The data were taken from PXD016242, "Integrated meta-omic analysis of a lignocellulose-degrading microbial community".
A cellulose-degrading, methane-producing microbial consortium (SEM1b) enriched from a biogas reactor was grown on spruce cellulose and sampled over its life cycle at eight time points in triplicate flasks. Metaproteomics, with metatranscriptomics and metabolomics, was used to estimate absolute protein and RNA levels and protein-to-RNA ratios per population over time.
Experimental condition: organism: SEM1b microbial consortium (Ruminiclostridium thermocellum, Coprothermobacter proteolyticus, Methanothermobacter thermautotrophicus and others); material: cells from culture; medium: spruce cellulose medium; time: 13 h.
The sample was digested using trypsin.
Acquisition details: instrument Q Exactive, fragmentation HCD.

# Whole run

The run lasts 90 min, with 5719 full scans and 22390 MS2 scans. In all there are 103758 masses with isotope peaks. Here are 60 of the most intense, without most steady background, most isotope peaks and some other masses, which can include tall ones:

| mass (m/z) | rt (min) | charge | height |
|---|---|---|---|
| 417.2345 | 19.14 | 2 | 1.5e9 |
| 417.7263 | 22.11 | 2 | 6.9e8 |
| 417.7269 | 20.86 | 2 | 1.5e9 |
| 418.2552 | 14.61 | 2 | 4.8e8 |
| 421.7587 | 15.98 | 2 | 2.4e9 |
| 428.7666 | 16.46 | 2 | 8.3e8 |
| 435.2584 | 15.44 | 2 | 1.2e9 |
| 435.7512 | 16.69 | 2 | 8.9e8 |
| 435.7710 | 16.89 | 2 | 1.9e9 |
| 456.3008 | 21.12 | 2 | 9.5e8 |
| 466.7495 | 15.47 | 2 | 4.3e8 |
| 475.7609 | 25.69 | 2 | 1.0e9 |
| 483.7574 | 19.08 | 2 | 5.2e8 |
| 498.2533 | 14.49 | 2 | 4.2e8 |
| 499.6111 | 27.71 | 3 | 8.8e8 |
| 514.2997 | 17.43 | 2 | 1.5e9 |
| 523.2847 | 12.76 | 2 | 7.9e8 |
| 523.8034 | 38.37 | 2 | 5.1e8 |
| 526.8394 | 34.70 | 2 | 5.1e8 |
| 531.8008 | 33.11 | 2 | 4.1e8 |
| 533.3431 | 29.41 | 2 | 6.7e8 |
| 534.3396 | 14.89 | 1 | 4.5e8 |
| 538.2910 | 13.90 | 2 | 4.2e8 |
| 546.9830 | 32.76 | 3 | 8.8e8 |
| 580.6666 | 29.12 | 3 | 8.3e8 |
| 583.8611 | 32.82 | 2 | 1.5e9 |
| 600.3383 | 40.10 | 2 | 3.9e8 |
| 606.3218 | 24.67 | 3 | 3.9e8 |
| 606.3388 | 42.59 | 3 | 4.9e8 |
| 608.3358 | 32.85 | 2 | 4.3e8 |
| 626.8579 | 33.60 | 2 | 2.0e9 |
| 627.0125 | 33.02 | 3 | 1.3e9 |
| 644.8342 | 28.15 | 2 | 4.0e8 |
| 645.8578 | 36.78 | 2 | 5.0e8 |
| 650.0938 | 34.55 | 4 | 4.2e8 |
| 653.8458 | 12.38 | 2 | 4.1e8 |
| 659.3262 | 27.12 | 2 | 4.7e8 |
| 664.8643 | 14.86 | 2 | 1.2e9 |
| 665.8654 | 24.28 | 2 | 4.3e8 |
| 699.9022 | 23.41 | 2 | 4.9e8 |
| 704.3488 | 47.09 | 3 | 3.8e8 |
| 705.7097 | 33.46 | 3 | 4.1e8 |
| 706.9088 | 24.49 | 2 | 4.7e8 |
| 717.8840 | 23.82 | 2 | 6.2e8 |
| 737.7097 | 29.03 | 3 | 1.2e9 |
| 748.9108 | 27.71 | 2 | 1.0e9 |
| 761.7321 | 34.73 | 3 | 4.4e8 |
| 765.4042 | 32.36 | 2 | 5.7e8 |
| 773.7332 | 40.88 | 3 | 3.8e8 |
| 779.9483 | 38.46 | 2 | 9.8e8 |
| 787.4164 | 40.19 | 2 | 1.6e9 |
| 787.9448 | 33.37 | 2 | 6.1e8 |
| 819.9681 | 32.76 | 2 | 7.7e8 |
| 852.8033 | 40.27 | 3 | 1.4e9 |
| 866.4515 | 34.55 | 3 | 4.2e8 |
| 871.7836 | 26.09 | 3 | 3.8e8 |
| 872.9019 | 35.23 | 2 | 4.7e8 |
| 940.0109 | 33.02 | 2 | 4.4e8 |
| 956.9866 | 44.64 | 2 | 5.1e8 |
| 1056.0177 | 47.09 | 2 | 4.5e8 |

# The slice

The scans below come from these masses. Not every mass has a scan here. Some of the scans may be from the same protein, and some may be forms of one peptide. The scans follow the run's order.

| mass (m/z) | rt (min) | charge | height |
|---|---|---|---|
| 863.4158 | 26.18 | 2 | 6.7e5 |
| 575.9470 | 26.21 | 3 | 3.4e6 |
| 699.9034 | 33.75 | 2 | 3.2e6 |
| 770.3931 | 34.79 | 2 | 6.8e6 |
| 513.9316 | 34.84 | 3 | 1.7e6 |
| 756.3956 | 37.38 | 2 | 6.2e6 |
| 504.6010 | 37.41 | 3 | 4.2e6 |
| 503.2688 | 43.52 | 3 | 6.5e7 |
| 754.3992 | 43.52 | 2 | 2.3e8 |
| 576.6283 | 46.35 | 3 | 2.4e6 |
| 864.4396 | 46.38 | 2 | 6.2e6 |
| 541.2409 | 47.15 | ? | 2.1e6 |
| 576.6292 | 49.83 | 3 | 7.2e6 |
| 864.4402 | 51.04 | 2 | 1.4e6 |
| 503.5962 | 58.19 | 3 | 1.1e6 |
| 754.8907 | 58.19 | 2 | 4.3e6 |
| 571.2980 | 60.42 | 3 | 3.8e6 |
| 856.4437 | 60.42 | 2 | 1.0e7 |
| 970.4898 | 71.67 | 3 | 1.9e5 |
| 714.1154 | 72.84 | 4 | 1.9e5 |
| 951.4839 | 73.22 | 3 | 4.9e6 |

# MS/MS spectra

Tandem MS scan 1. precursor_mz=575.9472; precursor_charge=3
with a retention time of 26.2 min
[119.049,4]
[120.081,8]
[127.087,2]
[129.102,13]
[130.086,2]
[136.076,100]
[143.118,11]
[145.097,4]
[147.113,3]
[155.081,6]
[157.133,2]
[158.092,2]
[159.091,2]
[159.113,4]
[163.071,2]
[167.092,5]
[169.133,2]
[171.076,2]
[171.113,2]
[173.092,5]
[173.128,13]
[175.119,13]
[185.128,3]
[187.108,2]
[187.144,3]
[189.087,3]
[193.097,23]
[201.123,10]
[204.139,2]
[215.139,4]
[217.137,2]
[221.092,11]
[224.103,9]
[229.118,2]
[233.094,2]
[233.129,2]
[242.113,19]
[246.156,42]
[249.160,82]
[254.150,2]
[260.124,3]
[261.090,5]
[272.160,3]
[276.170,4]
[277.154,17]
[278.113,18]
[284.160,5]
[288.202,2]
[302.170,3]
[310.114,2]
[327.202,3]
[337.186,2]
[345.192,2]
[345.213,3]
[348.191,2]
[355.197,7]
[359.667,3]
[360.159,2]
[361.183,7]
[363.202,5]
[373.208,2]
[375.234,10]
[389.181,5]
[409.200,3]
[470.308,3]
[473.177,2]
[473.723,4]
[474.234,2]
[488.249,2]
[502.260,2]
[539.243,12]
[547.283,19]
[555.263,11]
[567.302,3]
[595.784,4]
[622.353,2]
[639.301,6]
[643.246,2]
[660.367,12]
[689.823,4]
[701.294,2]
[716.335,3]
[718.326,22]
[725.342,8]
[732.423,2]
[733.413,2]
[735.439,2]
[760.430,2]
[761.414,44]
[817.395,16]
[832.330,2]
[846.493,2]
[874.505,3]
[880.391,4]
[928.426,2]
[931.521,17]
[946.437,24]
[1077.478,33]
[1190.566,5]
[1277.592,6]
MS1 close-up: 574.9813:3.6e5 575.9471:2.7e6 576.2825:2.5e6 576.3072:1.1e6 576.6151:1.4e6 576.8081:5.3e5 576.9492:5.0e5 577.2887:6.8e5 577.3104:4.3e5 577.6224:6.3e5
Peptide matches:
1. YIATSIMEVYH[Carbamidomethyl]DAR | 0.90
Source protein: Pyrophosphate--fructose 6-phosphate 1-phosphotransferase (pfp, A3DCA6, Acetivibrio thermocellus)
Explained peaks: 136.076 immonium Y; 249.160 a2; 246.156 y2; 1077.478 y8; 946.437 y7; 718.326 y5; 242.113 int. ATS-H2O; 277.154 b2; 817.395 y6; 173.128 int. SI-CO; 175.119 y1; 539.243 y8 2+; 555.263 y4; 201.123 int. SI; 725.342 y12 2+; 361.183 y3; 1277.592 y10; 639.301 y10 2+; 155.081 int. AT-H2O; 261.090 int. ME; 284.160 int. TSI-H2O; 1190.566 y9; 173.092 int. AT; 595.784 y9 2+; 689.823 y11 2+; 473.723 y7 2+; 145.097 int. AT-CO; 260.124 int. ATS; 185.128 int. IA; 409.200 y6 2+; 189.087 int. TS; 716.335 y12-H2O 2+; 359.667 y5 2+; 302.170 int. TSI; 229.118 int. EV; 158.092 y1-NH3; 373.208 int. IATS; 157.133 int. IA-CO; 928.426 y7-H2O; 701.294 y5-NH3; 310.114 int. H[Carbamidomethyl]D; 348.191 b3; 233.094 int. ME-CO; 171.076 int. TS-H2O; 473.177 int. YH[Carbamidomethyl]D; 360.159 int. MEV

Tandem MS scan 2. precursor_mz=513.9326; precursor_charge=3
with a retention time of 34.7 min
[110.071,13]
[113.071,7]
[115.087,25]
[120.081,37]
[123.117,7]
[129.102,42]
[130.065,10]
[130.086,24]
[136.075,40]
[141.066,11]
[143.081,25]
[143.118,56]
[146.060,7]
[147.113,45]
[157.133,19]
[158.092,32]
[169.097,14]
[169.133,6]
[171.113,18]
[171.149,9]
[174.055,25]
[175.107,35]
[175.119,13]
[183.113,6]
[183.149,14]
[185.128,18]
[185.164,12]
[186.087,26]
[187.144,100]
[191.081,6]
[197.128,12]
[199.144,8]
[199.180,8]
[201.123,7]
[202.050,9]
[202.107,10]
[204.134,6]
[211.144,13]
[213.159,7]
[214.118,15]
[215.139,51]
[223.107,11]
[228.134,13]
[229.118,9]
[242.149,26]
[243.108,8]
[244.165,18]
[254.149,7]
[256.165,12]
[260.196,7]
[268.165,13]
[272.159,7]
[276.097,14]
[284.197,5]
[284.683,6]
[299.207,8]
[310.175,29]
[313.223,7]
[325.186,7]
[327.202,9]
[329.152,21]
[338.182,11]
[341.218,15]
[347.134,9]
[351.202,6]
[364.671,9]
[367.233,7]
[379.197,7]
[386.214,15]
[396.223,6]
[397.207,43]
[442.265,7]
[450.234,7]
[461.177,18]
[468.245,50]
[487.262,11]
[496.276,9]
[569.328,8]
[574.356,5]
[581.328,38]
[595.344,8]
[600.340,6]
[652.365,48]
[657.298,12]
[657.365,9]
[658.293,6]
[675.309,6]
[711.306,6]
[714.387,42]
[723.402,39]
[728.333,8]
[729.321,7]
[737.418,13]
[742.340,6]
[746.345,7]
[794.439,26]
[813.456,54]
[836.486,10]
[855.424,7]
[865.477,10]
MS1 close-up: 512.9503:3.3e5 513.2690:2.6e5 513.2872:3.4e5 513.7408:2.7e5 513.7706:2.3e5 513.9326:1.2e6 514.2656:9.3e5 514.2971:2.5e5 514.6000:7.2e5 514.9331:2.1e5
Peptide matches:
1. NAGW[Dioxidation]LTAAAALASYK | 0.90
Source protein: Pyrophosphate--fructose 6-phosphate 1-phosphotransferase (pfp, A3DCA6, Acetivibrio thermocellus)
Explained peaks: 468.245 y4; 652.365 y6; 147.113 y1; 397.207 y3; 129.102 y1-H2O; 136.075 immonium Y; 723.402 y7; 581.328 y5; 158.092 a2; 310.175 y2; 186.087 b2; 794.439 y8; 130.086 y1-NH3; 461.177 b4; 214.118 int. AAA; 657.298 b6-H2O; 256.165 int. AAL; 865.477 y9; 347.134 int. AGW[Dioxidation]; 327.202 int. AAAL; 243.108 b3; 728.333 b7-H2O; 379.197 y3-H2O; 746.345 b7; 254.149 int. LAS-H2O; 729.321 b7-NH3; 450.234 y4-H2O; 272.159 int. LAS; 675.309 b6

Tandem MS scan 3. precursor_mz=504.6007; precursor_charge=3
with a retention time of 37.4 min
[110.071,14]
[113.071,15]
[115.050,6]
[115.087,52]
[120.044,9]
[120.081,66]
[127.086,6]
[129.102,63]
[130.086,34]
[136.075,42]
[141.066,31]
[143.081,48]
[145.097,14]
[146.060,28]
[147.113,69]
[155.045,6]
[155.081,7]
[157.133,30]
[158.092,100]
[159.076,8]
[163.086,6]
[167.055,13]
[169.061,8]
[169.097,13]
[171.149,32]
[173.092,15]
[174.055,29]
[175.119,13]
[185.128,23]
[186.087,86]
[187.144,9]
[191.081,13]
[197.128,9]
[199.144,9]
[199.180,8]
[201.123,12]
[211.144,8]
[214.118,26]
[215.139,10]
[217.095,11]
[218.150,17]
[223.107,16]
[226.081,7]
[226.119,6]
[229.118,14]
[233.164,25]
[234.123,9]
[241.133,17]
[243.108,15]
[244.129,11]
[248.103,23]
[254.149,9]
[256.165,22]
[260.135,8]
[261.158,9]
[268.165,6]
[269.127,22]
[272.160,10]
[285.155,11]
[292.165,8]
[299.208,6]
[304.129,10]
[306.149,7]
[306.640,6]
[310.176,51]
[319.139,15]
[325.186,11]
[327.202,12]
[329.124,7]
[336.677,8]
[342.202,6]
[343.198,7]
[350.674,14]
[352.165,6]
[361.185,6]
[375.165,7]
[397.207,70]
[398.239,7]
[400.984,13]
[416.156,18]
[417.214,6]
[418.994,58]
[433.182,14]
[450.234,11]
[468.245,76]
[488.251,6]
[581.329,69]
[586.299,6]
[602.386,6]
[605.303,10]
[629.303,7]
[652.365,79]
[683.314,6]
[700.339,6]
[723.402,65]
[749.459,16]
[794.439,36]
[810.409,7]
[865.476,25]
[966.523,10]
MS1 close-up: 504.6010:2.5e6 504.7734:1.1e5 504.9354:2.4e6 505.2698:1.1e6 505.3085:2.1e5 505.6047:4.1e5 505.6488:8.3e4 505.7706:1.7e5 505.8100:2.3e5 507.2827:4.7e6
Compared with scan 2, this peptide measures about 28.00 Da lighter. Shared peaks include that scan's y2, y3, y4, y5, y6, y7, y8 and y9. Shifted by that mass: that scan's b4 to 433.182.
Peptide matches:
1. NAGW[Trp->Kynurenin]LTAAAALASYK | 0.90
Source protein: Pyrophosphate--fructose 6-phosphate 1-phosphotransferase (pfp, A3DCA6, Acetivibrio thermocellus)
Explained peaks: 158.092 a2; 186.087 b2; 652.365 y6; 468.245 y4; 397.207 y3; 147.113 y1; 581.329 y5; 723.402 y7; 129.102 y1-H2O; 115.087 int. AA-CO; 310.176 y2; 143.081 int. AA; 136.075 immonium Y; 794.439 y8; 130.086 y1-NH3; 141.066 int. AS-H2O; 157.133 int. AL-CO; 214.118 int. AAA; 865.476 y9; 248.103 int. GW[Trp->Kynurenin]; 185.128 int. AL; 256.165 int. AAL; 416.156 b4-NH3; 243.108 b3; 319.139 int. AGW[Trp->Kynurenin]; 173.092 int. TA; 433.182 b4; 145.097 int. TA-CO; 327.202 int. AAAL; 244.129 int. TAA; 285.155 int. AAAA; 450.234 y4-H2O; 215.139 int. LT; 966.523 y10; 272.160 int. LAS; 254.149 int. LAS-H2O; 187.144 int. LT-CO; 197.128 int. LT-H2O; 292.165 y2-H2O; 169.061 b2-NH3; 159.076 int. AS; 226.081 b3-NH3; 155.081 int. TA-H2O; 343.198 int. ALAS; 629.303 b6-H2O; 226.119 int. TAA-H2O; 700.339 b7-H2O; 361.185 int. GW[Trp->Kynurenin]L

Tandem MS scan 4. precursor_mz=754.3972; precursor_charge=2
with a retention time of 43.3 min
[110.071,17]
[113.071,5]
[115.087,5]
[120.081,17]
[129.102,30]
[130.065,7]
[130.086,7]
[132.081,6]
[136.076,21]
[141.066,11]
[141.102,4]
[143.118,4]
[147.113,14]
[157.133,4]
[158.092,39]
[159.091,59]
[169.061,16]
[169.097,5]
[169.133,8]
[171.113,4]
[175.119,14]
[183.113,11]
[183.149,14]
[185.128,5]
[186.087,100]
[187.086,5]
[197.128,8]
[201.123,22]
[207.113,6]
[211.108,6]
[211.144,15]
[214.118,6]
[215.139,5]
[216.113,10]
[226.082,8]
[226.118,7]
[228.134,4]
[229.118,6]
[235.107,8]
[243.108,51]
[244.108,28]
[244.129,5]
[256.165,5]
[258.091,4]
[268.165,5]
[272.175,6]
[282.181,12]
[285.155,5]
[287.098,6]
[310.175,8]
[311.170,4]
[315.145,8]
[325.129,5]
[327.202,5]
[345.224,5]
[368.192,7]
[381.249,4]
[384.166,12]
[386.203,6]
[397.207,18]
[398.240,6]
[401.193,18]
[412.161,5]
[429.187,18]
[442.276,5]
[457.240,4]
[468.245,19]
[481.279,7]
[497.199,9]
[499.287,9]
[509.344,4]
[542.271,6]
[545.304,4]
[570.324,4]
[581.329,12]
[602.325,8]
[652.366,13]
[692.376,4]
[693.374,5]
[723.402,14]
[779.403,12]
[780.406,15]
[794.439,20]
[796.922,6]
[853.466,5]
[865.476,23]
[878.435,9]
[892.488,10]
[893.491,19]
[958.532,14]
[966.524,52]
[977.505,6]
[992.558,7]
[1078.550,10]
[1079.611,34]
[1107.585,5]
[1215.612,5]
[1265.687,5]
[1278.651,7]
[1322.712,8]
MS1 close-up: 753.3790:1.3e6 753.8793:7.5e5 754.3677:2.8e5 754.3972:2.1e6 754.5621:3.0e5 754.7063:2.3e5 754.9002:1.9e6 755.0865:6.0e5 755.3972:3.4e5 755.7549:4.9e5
Relative to scan 3, this peptide measures about 4.00 Da lighter. Recurring here: scan 3's y3, y4, y5, y6, y7, y8, y9 and y10. Shifted by that mass: scan 3's b4 to 429.187.
Peptide matches:
1. NAGWLTAAAALASYK | 0.99
Source protein: Pyrophosphate--fructose 6-phosphate 1-phosphotransferase (pfp, A3DCA6, Acetivibrio thermocellus)
Explained peaks: 186.087 b2; 159.091 immonium W; 966.524 y10; 243.108 b3; 158.092 a2; 1079.611 y11; 129.102 y1-H2O; 244.108 int. GW; 865.476 y9; 136.076 immonium Y; 794.439 y8; 468.245 y4; 397.207 y3; 401.193 a4; 429.187 b4; 169.061 b2-NH3; 723.402 y7; 147.113 y1; 652.366 y6; 581.329 y5; 216.113 int. GW-CO; 315.145 int. AGW; 1322.712 y13; 310.175 y2; 226.082 b3-NH3; 197.128 int. LT-H2O; 226.118 int. TAA-H2O; 130.086 y1-NH3; 542.271 b5; 214.118 int. AAA; 215.139 int. LT; 1265.687 y12; 185.128 int. AL; 412.161 b4-NH3; 285.155 int. AAAA; 327.202 int. AAAL; 256.165 int. AAL; 244.129 int. TAA; 157.133 int. AL-CO

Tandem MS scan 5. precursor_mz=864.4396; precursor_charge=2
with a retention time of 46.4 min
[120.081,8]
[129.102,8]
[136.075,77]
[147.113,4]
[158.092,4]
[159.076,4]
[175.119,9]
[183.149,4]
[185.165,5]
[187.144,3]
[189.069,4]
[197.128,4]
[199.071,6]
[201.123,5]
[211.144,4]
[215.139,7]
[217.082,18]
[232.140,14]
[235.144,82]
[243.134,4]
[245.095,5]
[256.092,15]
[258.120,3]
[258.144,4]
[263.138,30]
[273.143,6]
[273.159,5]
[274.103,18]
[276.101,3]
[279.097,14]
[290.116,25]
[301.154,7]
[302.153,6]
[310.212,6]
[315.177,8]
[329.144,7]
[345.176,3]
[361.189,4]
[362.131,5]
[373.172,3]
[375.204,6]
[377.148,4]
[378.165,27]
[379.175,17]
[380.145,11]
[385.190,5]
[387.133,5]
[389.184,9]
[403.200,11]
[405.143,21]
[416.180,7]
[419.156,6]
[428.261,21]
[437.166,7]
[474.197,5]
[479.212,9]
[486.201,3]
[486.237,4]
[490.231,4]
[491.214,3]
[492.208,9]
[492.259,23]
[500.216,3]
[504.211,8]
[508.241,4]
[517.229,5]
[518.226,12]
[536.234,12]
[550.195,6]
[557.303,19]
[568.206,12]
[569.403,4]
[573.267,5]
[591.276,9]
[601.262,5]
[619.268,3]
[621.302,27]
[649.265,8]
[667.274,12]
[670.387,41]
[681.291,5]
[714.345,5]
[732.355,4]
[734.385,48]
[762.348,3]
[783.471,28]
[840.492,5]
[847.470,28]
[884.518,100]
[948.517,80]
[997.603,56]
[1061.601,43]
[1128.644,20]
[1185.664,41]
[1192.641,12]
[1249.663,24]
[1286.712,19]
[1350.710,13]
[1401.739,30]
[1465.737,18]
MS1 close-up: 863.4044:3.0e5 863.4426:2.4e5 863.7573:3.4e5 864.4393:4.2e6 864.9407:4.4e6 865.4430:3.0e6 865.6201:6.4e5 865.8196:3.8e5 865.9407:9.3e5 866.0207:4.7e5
Peptide matches:
1. VYDTGMITILEIM[Oxidation]GR | 0.99
Source protein: Pyrophosphate--fructose 6-phosphate 1-phosphotransferase (pfp, A3DCA6, Acetivibrio thermocellus)
Explained peaks: 884.518 y8-CH4SO; 235.144 a2; 948.517 y8; 136.075 immonium Y; 997.603 y9-CH4SO; 734.385 y6; 1061.601 y9; 1185.664 y11-CH4SO; 670.387 y6-CH4SO; 1401.739 y13-CH4SO; 263.138 b2; 783.471 y7-CH4SO; 847.470 y7; 378.165 b3; 621.302 y5; 290.116 int. TGM; 1249.663 y11; 492.259 y4; 428.261 y4-CH4SO; 405.143 int. DTGM; 1128.644 y10-CH4SO; 1286.712 y12-CH4SO; 557.303 y5-CH4SO; 1465.737 y13; 274.103 int. DTG; 217.082 int. DT; 379.175 y3; 256.092 int. DTG-H2O; 232.140 y2; 279.097 int. YD; 1350.710 y12; 1192.641 y10; 536.234 b5; 518.226 b5-H2O; 667.274 b6; 380.145 int. YDT; 403.200 int. TGMI; 175.119 y1; 479.212 b4; 649.265 b6-H2O; 315.177 y3-CH4SO; 437.166 int. YDTG; 215.139 int. IT; 302.153 int. GMI; 199.071 int. DT-H2O; 362.131 int. YDT-H2O; 197.128 int. IT-H2O; 159.076 int. TG; 189.069 int. GM; 508.241 a5; 243.134 int. LE; 158.092 y1-NH3; 187.144 int. IT-CO; 762.348 b7-H2O

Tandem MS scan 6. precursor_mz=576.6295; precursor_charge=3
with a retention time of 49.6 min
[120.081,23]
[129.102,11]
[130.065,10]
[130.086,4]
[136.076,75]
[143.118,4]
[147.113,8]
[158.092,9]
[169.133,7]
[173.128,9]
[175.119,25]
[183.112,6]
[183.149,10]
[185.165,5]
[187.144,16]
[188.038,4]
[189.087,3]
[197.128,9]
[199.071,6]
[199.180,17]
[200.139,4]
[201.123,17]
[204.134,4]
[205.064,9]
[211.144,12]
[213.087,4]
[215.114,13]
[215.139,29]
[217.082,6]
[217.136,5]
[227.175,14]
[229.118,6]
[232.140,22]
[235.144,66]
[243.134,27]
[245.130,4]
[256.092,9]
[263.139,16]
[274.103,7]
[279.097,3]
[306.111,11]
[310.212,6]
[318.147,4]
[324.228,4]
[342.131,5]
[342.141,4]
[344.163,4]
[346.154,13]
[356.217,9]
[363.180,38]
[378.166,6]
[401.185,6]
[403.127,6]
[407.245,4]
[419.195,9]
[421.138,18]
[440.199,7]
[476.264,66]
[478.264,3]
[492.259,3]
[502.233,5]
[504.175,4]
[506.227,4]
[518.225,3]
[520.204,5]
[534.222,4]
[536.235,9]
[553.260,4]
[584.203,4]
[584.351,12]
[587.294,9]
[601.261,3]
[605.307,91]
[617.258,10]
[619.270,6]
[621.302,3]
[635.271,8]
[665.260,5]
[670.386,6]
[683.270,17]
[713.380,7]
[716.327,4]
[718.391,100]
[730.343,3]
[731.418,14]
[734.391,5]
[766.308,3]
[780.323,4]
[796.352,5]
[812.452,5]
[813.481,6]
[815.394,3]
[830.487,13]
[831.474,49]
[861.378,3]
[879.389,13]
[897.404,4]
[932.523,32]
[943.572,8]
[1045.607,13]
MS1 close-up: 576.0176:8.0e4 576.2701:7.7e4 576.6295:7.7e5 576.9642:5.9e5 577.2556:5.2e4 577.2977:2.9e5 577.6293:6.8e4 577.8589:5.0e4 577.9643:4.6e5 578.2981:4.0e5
Same neutral mass as scan 5, in a different charge state, but 3 min later. A modification may sit on another residue here, which would move the fragments between the two sites. Shared peaks include that scan's b2, b3, b5, y1 and y2.
Peptide matches:
1. VYDTGM[Oxidation]ITILEIMGR | 0.99
Source protein: Pyrophosphate--fructose 6-phosphate 1-phosphotransferase (pfp, A3DCA6, Acetivibrio thermocellus)
Explained peaks: 718.391 y6; 605.307 y5; 136.076 immonium Y; 476.264 y4; 235.144 a2; 831.474 y7; 363.180 y3; 932.523 y8; 215.139 int. IT; 243.134 int. LE; 175.119 y1; 232.140 y2; 421.138 int. DTGM[Oxidation]; 199.180 int. IL-CO; 683.270 b6; 263.139 b2; 187.144 int. IT-CO; 227.175 int. IL; 879.389 b8-H2O; 346.154 y3-NH3; 215.114 y2-NH3; 1045.607 y9; 306.111 int. TGM[Oxidation]; 356.217 int. ILE; 256.092 int. DTG-H2O; 536.235 b5; 158.092 y1-NH3; 197.128 int. IT-H2O; 205.064 int. GM[Oxidation]; 587.294 y5-H2O; 419.195 int. TGM[Oxidation]I; 274.103 int. DTG; 378.166 b3; 619.270 b6-CH4SO; 199.071 int. DT-H2O; 217.082 int. DT; 665.260 b6-H2O; 796.352 b7; 897.404 b8; 318.147 int. GM[Oxidation]I; 245.130 b2-H2O; 279.097 int. YD; 189.087 int. DT-CO; 518.225 b5-H2O

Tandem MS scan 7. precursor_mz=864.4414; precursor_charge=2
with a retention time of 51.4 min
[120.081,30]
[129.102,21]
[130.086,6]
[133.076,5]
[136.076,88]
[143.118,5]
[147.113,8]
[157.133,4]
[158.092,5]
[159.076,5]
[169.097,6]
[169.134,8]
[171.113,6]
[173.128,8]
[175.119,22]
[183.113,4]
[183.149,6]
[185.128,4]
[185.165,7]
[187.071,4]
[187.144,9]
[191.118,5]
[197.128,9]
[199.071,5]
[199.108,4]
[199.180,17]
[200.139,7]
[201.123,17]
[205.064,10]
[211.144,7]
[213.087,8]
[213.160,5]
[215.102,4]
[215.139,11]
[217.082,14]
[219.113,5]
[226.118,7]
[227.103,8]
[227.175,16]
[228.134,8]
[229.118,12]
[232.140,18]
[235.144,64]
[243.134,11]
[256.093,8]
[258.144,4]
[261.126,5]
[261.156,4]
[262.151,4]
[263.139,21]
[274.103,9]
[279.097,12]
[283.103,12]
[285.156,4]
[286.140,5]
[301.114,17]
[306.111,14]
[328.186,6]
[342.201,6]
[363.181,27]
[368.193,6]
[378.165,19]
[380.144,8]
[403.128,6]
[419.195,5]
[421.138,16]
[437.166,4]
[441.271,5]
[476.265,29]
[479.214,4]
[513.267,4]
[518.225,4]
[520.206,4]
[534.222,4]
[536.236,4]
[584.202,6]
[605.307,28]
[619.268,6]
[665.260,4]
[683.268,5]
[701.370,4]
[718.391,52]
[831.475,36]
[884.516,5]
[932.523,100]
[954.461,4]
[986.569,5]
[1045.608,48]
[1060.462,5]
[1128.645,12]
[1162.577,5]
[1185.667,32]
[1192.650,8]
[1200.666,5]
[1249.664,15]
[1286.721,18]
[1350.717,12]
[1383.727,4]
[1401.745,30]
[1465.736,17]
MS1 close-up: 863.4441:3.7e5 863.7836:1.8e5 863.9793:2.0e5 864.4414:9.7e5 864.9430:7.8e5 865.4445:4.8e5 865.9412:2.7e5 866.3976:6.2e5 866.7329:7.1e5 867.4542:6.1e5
The same neutral mass as scan 6, at another charge, but 2 min later. Recurring here: scan 6's y2, y3, y4, y5, y6, y7, y8 and y9.
Peptide matches:
1. VYDTGM[Oxidation]ITILEIMGR | 0.99
Source protein: Pyrophosphate--fructose 6-phosphate 1-phosphotransferase (pfp, A3DCA6, Acetivibrio thermocellus)
Explained peaks: 932.523 y8; 136.076 immonium Y; 235.144 a2; 718.391 y6; 1045.608 y9; 831.475 y7; 1185.667 y11-CH4SO; 1401.745 y13-CH4SO; 476.265 y4; 605.307 y5; 363.181 y3; 175.119 y1; 263.139 b2; 378.165 b3; 1286.721 y12-CH4SO; 232.140 y2; 199.180 int. IL-CO; 1465.736 y13; 421.138 int. DTGM[Oxidation]; 227.175 int. IL; 1249.664 y11; 306.111 int. TGM[Oxidation]; 217.082 int. DT; 1350.717 y12; 1128.645 y10-CH4SO; 279.097 int. YD; 243.134 int. LE; 215.139 int. IT; 205.064 int. GM[Oxidation]; 187.144 int. IT-CO; 274.103 int. DTG; 197.128 int. IT-H2O; 256.093 int. DTG-H2O; 380.144 int. YDT; 1192.650 y10; 619.268 b6-CH4SO; 158.092 y1-NH3; 683.268 b6; 261.126 int. M[Oxidation]I; 199.071 int. DT-H2O; 159.076 int. TG; 419.195 int. TGM[Oxidation]I; 665.260 b6-H2O; 701.370 y6-NH3; 536.236 b5; 518.225 b5-H2O; 437.166 int. YDTG; 479.214 b4

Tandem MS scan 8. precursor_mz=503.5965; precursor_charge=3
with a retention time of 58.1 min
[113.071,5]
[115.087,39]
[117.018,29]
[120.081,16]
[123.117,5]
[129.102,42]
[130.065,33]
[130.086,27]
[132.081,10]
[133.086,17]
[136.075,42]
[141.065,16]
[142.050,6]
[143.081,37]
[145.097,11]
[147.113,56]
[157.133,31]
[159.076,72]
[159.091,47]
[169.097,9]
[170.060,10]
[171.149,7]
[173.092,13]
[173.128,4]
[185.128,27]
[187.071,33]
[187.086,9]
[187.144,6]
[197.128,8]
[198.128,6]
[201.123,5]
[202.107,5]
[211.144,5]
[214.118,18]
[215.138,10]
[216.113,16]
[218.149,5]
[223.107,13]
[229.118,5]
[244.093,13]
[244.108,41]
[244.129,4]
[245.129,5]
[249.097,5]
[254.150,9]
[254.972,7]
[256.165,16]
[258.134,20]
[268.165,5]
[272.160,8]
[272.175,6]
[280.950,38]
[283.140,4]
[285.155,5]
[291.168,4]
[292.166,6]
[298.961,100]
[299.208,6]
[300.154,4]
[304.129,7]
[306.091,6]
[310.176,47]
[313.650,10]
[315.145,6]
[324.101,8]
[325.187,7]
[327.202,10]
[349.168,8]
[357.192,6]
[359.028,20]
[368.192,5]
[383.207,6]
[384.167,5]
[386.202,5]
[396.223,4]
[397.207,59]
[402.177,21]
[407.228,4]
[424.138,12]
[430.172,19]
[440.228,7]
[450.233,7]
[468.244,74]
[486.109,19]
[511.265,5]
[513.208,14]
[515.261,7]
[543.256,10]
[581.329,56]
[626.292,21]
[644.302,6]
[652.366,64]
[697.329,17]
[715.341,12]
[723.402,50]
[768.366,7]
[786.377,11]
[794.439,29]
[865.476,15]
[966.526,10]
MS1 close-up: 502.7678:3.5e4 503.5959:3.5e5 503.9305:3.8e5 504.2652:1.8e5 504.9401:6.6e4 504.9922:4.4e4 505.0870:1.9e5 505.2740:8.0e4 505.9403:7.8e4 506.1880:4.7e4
Compared with scan 4, the neutral mass is about 0.99 Da heavier. The peaks in common include scan 4's y3, y4, y5, y6, y7, y8, y9 and y10. Moved by the same mass: that scan's b2 to 187.071, b3 to 244.093, b4 to 430.172, b5 to 543.256.
Peptide matches:
1. N[Deamidated]AGWLTAAAALASYK | 0.99
Source protein: Pyrophosphate--fructose 6-phosphate 1-phosphotransferase (pfp, A3DCA6, Acetivibrio thermocellus)
Explained peaks: 468.244 y4; 159.076 a2; 652.366 y6; 397.207 y3; 581.329 y5; 147.113 y1; 723.402 y7; 310.176 y2; 159.091 immonium W; 129.102 y1-H2O; 136.075 immonium Y; 244.108 int. GW; 115.087 int. AA-CO; 143.081 int. AA; 187.071 b2; 157.133 int. AL-CO; 794.439 y8; 130.086 y1-NH3; 185.128 int. AL; 402.177 a4; 626.292 b6-H2O; 430.172 b4; 214.118 int. AAA; 697.329 b7-H2O; 256.165 int. AAL; 216.113 int. GW-CO; 865.476 y9; 173.092 int. TA; 244.093 b3; 715.341 b7; 145.097 int. TA-CO; 786.377 b8; 543.256 b5; 215.138 int. LT; 327.202 int. AAAL; 966.526 y10; 254.150 int. LAS-H2O; 272.160 int. LAS; 197.128 int. LT-H2O; 450.233 y4-H2O; 515.261 a5; 768.366 b8-H2O; 292.166 y2-H2O; 315.145 int. AGW; 357.192 int. GWL; 644.302 b6; 187.144 int. LT-CO; 285.155 int. AAAA; 244.129 int. TAA; 291.168 y5 2+

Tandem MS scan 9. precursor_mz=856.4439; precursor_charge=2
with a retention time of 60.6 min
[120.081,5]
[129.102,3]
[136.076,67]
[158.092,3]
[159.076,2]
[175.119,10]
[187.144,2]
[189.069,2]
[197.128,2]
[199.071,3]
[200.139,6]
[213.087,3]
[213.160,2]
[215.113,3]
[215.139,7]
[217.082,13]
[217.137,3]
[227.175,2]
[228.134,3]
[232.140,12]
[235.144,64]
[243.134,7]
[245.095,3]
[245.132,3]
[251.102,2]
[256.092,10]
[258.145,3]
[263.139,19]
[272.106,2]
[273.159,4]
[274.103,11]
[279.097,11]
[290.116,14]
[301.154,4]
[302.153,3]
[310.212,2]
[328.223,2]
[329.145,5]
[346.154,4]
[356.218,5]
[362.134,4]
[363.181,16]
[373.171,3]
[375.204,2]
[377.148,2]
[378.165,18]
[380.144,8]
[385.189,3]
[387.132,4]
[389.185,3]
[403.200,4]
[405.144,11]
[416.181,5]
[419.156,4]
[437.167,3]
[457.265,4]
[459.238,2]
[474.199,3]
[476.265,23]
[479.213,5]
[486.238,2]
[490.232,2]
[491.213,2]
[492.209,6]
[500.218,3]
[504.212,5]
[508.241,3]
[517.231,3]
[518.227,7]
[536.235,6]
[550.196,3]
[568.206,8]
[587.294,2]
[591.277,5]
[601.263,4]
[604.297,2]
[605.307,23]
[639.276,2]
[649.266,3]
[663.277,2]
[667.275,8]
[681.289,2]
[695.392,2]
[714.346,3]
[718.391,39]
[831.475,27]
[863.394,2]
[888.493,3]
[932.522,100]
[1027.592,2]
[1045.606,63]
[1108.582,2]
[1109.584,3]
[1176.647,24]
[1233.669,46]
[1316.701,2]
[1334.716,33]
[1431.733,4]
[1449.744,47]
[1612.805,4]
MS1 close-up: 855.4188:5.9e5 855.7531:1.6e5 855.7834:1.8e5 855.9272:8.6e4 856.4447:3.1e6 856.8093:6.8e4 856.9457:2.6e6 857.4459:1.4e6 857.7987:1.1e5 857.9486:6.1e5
Against scan 5, this peptide measures about 15.99 Da lighter. Shared peaks include that scan's b2, b3, b4, b5, b6, y1 and y2. Shifted by that mass: scan 5's y3 to 363.181, y4 to 476.265, y5 to 605.307, y6 to 718.391, y7 to 831.475.
Peptide matches:
1. VYDTGMITILEIMGR | 0.99
Source protein: Pyrophosphate--fructose 6-phosphate 1-phosphotransferase (pfp, A3DCA6, Acetivibrio thermocellus)
Explained peaks: 932.522 y8; 136.076 immonium Y; 235.144 a2; 1045.606 y9; 1449.744 y13; 1233.669 y11; 718.391 y6; 1334.716 y12; 831.475 y7; 1176.647 y10; 476.265 y4; 605.307 y5; 263.139 b2; 378.165 b3; 363.181 y3; 290.116 int. TGM; 217.082 int. DT; 232.140 y2; 279.097 int. YD; 274.103 int. DTG; 405.144 int. DTGM; 175.119 y1; 256.092 int. DTG-H2O; 667.275 b6; 380.144 int. YDT; 215.139 int. IT; 518.227 b5-H2O; 243.134 int. LE; 536.235 b5; 356.218 int. ILE; 479.213 b4; 403.200 int. TGMI; 457.265 int. TILE; 1431.733 y13-H2O; 346.154 y3-NH3; 1612.805 y14; 362.134 int. YDT-H2O; 158.092 y1-NH3; 215.113 y2-NH3; 649.266 b6-H2O; 199.071 int. DT-H2O; 217.137 int. MI-CO; 508.241 a5; 437.167 int. YDTG; 302.153 int. GMI; 245.132 int. MI; 863.394 b8-H2O; 159.076 int. TG; 189.069 int. GM; 310.212 int. ITI-H2O; 272.106 int. TGM-H2O; 328.223 int. ITI; 187.144 int. IT-CO; 197.128 int. IT-H2O; 251.102 int. YD-CO; 639.276 a6; 227.175 int. IL; 587.294 y5-H2O; 1316.701 y12-H2O; 459.238 y4-NH3; 1027.592 y9-H2O

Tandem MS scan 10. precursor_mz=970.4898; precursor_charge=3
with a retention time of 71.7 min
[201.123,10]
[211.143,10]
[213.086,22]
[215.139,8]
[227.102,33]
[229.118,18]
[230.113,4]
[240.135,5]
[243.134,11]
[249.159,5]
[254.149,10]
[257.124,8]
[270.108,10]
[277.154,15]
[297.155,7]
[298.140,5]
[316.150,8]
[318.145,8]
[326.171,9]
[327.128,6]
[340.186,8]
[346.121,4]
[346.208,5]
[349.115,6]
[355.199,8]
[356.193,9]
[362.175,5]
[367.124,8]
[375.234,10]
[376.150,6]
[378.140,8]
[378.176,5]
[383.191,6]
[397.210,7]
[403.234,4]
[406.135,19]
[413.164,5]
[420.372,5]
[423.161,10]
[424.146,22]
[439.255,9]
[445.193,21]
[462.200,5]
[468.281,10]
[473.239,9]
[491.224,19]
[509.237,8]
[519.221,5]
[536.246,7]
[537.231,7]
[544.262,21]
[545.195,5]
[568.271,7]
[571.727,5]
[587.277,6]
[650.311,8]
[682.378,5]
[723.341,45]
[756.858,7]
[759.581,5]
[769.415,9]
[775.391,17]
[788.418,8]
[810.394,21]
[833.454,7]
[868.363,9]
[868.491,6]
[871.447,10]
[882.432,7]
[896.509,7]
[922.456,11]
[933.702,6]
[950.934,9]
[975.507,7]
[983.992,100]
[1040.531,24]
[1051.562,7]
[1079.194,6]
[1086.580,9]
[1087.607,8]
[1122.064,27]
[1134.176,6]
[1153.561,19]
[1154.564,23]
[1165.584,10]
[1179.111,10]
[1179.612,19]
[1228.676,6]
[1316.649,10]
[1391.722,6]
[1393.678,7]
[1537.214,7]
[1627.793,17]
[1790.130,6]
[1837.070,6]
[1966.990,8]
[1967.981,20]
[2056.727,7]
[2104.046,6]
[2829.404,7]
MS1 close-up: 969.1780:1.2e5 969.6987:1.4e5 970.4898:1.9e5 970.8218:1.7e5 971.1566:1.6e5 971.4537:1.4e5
Peptide matches:
1. GNGPDLIYLPELSFDIDKFVE[Carbamidomethyl]DVTR | 0.25
2. GNGPDLIYLPELSFDIDKFVED[Carbamidomethyl]VTR | 0.15
3. something else | 0.60
Too few site-determining ions to place the modification firmly.
Source protein: Pyrophosphate--fructose 6-phosphate 1-phosphotransferase (pfp, A3DCA6, Acetivibrio thermocellus), if the peptide is right
Explained peaks, taking the likeliest candidate: 983.992 y16 2+; 1122.064 y18 2+; 1040.531 b10; 424.146 b5-NH3; 1627.793 y13; 775.391 y6; 922.456 y7; 1165.584 y9; 375.234 y3; 423.161 b5-H2O; 270.108 int. GPD; 439.255 int. PDLI; 326.171 int. PDL; 473.239 y4-NH3; 1966.990 y16; 340.186 int. LPE; 316.150 int. DVT; 650.311 b7-NH3; 537.231 b6-NH3; 536.246 b6-H2O; 1393.678 y11; 383.191 int. GPDL; 298.140 int. DVT-H2O

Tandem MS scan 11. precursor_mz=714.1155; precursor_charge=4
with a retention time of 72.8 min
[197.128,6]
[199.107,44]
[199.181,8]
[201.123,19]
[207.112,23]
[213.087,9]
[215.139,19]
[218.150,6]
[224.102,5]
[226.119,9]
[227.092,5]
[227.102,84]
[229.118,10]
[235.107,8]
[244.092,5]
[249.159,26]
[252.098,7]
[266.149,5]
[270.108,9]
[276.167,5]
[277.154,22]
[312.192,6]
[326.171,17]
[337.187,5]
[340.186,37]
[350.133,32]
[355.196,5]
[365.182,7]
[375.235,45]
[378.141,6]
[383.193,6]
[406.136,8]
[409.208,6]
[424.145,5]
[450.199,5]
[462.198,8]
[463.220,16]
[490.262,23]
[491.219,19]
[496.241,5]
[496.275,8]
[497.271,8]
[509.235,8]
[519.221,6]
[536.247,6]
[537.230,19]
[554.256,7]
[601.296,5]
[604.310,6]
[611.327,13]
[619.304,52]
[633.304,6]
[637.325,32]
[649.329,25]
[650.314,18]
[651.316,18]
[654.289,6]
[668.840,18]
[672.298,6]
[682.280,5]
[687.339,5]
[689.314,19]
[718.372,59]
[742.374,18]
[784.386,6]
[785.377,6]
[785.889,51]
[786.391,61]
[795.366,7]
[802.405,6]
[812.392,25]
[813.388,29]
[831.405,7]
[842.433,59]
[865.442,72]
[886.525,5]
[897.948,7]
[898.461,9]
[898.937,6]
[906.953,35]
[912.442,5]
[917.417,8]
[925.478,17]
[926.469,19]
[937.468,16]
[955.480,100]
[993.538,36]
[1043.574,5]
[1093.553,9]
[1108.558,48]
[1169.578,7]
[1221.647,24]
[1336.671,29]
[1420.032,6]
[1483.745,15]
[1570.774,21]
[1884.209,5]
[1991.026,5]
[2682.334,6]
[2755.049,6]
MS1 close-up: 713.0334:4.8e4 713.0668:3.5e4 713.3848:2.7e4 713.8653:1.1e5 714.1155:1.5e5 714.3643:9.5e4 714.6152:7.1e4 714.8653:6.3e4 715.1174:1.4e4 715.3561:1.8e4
Peptide matches:
1. GNGPDLIYLPELSFDIDKFVEDVTR selected as M+1 | 0.99
Source protein: Pyrophosphate--fructose 6-phosphate 1-phosphotransferase (pfp, A3DCA6, Acetivibrio thermocellus)
Explained peaks: 955.480 y16 2+; 227.102 int. PE; 865.442 y7; 786.391 y13 2+ 13C; 842.433 y14 2+; 718.372 y6; 619.304 y5; 785.889 y13 2+; 1108.558 y9; 375.235 y3; 199.107 int. PE-CO; 340.186 int. LPE; 993.538 y8; 906.953 y15 2+; 637.325 y16 3+; 350.133 int. SFD; 1336.671 y11; 249.159 int. IY-CO; 812.392 b8-H2O; 649.329 b7-H2O; 1221.647 y10; 490.262 y4; 207.112 int. SF-CO; 277.154 int. IY; 1570.774 y13; 537.230 b6-NH3; 689.314 int. PELSFD; 926.469 b9-NH3; 201.123 int. LS; 668.840 y11 2+; 651.316 b7-NH3 13C; 742.374 y12 2+; 650.314 b7-NH3; 326.171 int. PDL; 925.478 b9-H2O; 463.220 int. LSFD; 1483.745 y12; 611.327 y10 2+; 229.118 int. DL; 270.108 int. GPD; 213.087 int. PD; 1093.553 y18 2+; 235.107 int. SF; 497.271 y8 2+; 1169.578 b11; 554.256 b6; 897.948 y15-H2O 2+; 536.247 b6-H2O; 383.193 int. GPDL; 424.145 b5-NH3; 276.167 y2; 601.296 y5-H2O

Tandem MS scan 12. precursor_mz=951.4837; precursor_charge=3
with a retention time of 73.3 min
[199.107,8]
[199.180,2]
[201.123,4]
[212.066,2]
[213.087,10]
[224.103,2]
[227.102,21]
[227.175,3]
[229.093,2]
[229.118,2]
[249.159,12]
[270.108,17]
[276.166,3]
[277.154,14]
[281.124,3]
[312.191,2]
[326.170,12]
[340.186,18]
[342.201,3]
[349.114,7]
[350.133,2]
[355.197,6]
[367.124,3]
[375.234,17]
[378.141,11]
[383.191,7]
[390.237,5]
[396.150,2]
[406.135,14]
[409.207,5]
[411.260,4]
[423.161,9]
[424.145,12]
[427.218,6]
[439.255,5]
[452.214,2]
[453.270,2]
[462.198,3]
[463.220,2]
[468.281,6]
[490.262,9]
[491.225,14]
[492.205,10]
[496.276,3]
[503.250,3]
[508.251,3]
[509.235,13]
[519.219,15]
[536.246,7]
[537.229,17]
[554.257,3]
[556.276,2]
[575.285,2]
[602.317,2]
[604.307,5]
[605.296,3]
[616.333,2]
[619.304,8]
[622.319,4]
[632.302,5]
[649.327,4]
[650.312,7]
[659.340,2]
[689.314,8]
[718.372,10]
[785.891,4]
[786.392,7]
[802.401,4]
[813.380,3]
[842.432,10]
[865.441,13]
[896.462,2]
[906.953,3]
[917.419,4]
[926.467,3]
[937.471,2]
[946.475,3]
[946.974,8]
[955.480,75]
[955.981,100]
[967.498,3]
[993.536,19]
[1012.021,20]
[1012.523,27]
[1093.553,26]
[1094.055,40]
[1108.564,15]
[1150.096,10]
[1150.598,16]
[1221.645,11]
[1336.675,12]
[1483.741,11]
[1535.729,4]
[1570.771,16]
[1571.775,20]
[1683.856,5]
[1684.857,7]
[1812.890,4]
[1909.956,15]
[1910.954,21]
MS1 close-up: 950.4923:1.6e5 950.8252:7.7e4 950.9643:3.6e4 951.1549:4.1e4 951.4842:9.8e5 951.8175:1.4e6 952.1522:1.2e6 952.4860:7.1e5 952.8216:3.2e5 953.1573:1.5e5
Peptide matches:
1. GNGPDLIYLPELSFDIDKFVEDVTR | 0.99
Source protein: Pyrophosphate--fructose 6-phosphate 1-phosphotransferase (pfp, A3DCA6, Acetivibrio thermocellus)
Explained peaks: 955.981 y16 2+ 13C; 955.480 y16 2+; 1094.055 y18 2+ 13C; 1012.523 y17 2+ 13C; 1093.553 y18 2+; 227.102 int. PE; 1910.954 y16 13C; 1571.775 y13 13C; 1012.021 y17 2+; 993.536 y8; 340.186 int. LPE; 270.108 int. GPD; 537.229 b6-NH3; 375.234 y3; 1570.771 y13; 1150.598 y19 2+ 13C; 1909.956 y16; 1108.564 y9; 277.154 int. IY; 865.441 y7; 424.145 b5-NH3; 249.159 int. IY-CO; 1336.675 y11; 326.170 int. PDL; 1483.741 y12; 1221.645 y10; 842.432 y14 2+; 718.372 y6; 213.087 int. PD; 1150.096 y19 2+; 490.262 y4; 423.161 b5-H2O; 619.304 y5; 689.314 int. PELSFD; 199.107 int. PE-CO; 946.974 y16-NH3 2+; 650.312 b7-NH3; 786.392 y13 2+ 13C; 383.191 int. GPDL; 1684.857 y14 13C; 536.246 b6-H2O; 427.218 int. PELS; 390.237 int. LIY; 1683.856 y14; 439.255 int. PDLI; 785.891 y13 2+; 649.327 b7-H2O; 1812.890 y15; 201.123 int. LS; 813.380 b8-NH3; 906.953 y15 2+; 227.175 int. LI; 276.166 y2; 946.475 y16-H2O 2+; 554.257 b6; 342.201 int. DLI; 503.250 int. YLPE; 926.467 b9-NH3; 229.093 b3; 453.270 int. LPEL; 229.118 int. DL; 350.133 int. SFD; 602.317 y10-H2O 2+; 199.180 int. LI-CO; 463.220 int. LSFD; 212.066 b3-NH3

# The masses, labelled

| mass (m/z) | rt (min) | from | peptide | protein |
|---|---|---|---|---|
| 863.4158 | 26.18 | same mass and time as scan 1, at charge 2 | YIATSIMEVYH[Carbamidomethyl]DAR | pfp |
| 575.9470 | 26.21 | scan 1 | YIATSIMEVYH[Carbamidomethyl]DAR | pfp |
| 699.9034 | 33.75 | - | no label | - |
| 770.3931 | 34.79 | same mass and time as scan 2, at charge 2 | NAGW[Dioxidation]LTAAAALASYK | pfp |
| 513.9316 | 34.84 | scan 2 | NAGW[Dioxidation]LTAAAALASYK | pfp |
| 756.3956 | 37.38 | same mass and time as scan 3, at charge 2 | NAGW[Trp->Kynurenin]LTAAAALASYK | pfp |
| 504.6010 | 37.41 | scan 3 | NAGW[Trp->Kynurenin]LTAAAALASYK | pfp |
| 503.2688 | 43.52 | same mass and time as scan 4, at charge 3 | NAGWLTAAAALASYK | pfp |
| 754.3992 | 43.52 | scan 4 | NAGWLTAAAALASYK | pfp |
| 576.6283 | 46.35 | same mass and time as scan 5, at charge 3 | VYDTGMITILEIM[Oxidation]GR | pfp |
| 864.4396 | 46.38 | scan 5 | VYDTGMITILEIM[Oxidation]GR | pfp |
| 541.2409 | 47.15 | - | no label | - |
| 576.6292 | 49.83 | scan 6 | VYDTGM[Oxidation]ITILEIMGR | pfp |
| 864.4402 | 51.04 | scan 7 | VYDTGM[Oxidation]ITILEIMGR | pfp |
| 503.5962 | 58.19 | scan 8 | N[Deamidated]AGWLTAAAALASYK | pfp |
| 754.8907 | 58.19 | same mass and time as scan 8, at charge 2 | N[Deamidated]AGWLTAAAALASYK | pfp |
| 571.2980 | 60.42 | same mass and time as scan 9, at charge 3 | VYDTGMITILEIMGR | pfp |
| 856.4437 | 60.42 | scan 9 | VYDTGMITILEIMGR | pfp |
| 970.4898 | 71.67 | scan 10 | GNGPDLIYLPELSFDIDKFVE[Carbamidomethyl]DVTR (only a guess) | pfp, if the peptide is right |
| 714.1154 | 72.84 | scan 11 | GNGPDLIYLPELSFDIDKFVEDVTR selected as M+1 | pfp |
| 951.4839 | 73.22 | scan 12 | GNGPDLIYLPELSFDIDKFVEDVTR | pfp |

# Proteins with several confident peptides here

- Scans 1, 2, 3, 4, 5, 6, 7, 8, 9, 11 and 12: 4 peptides of Pyrophosphate--fructose 6-phosphate 1-phosphotransferase (pfp, A3DCA6, Acetivibrio thermocellus). These scans cover residues 163-231 of its 415 residues. Scan 10 may belong here too.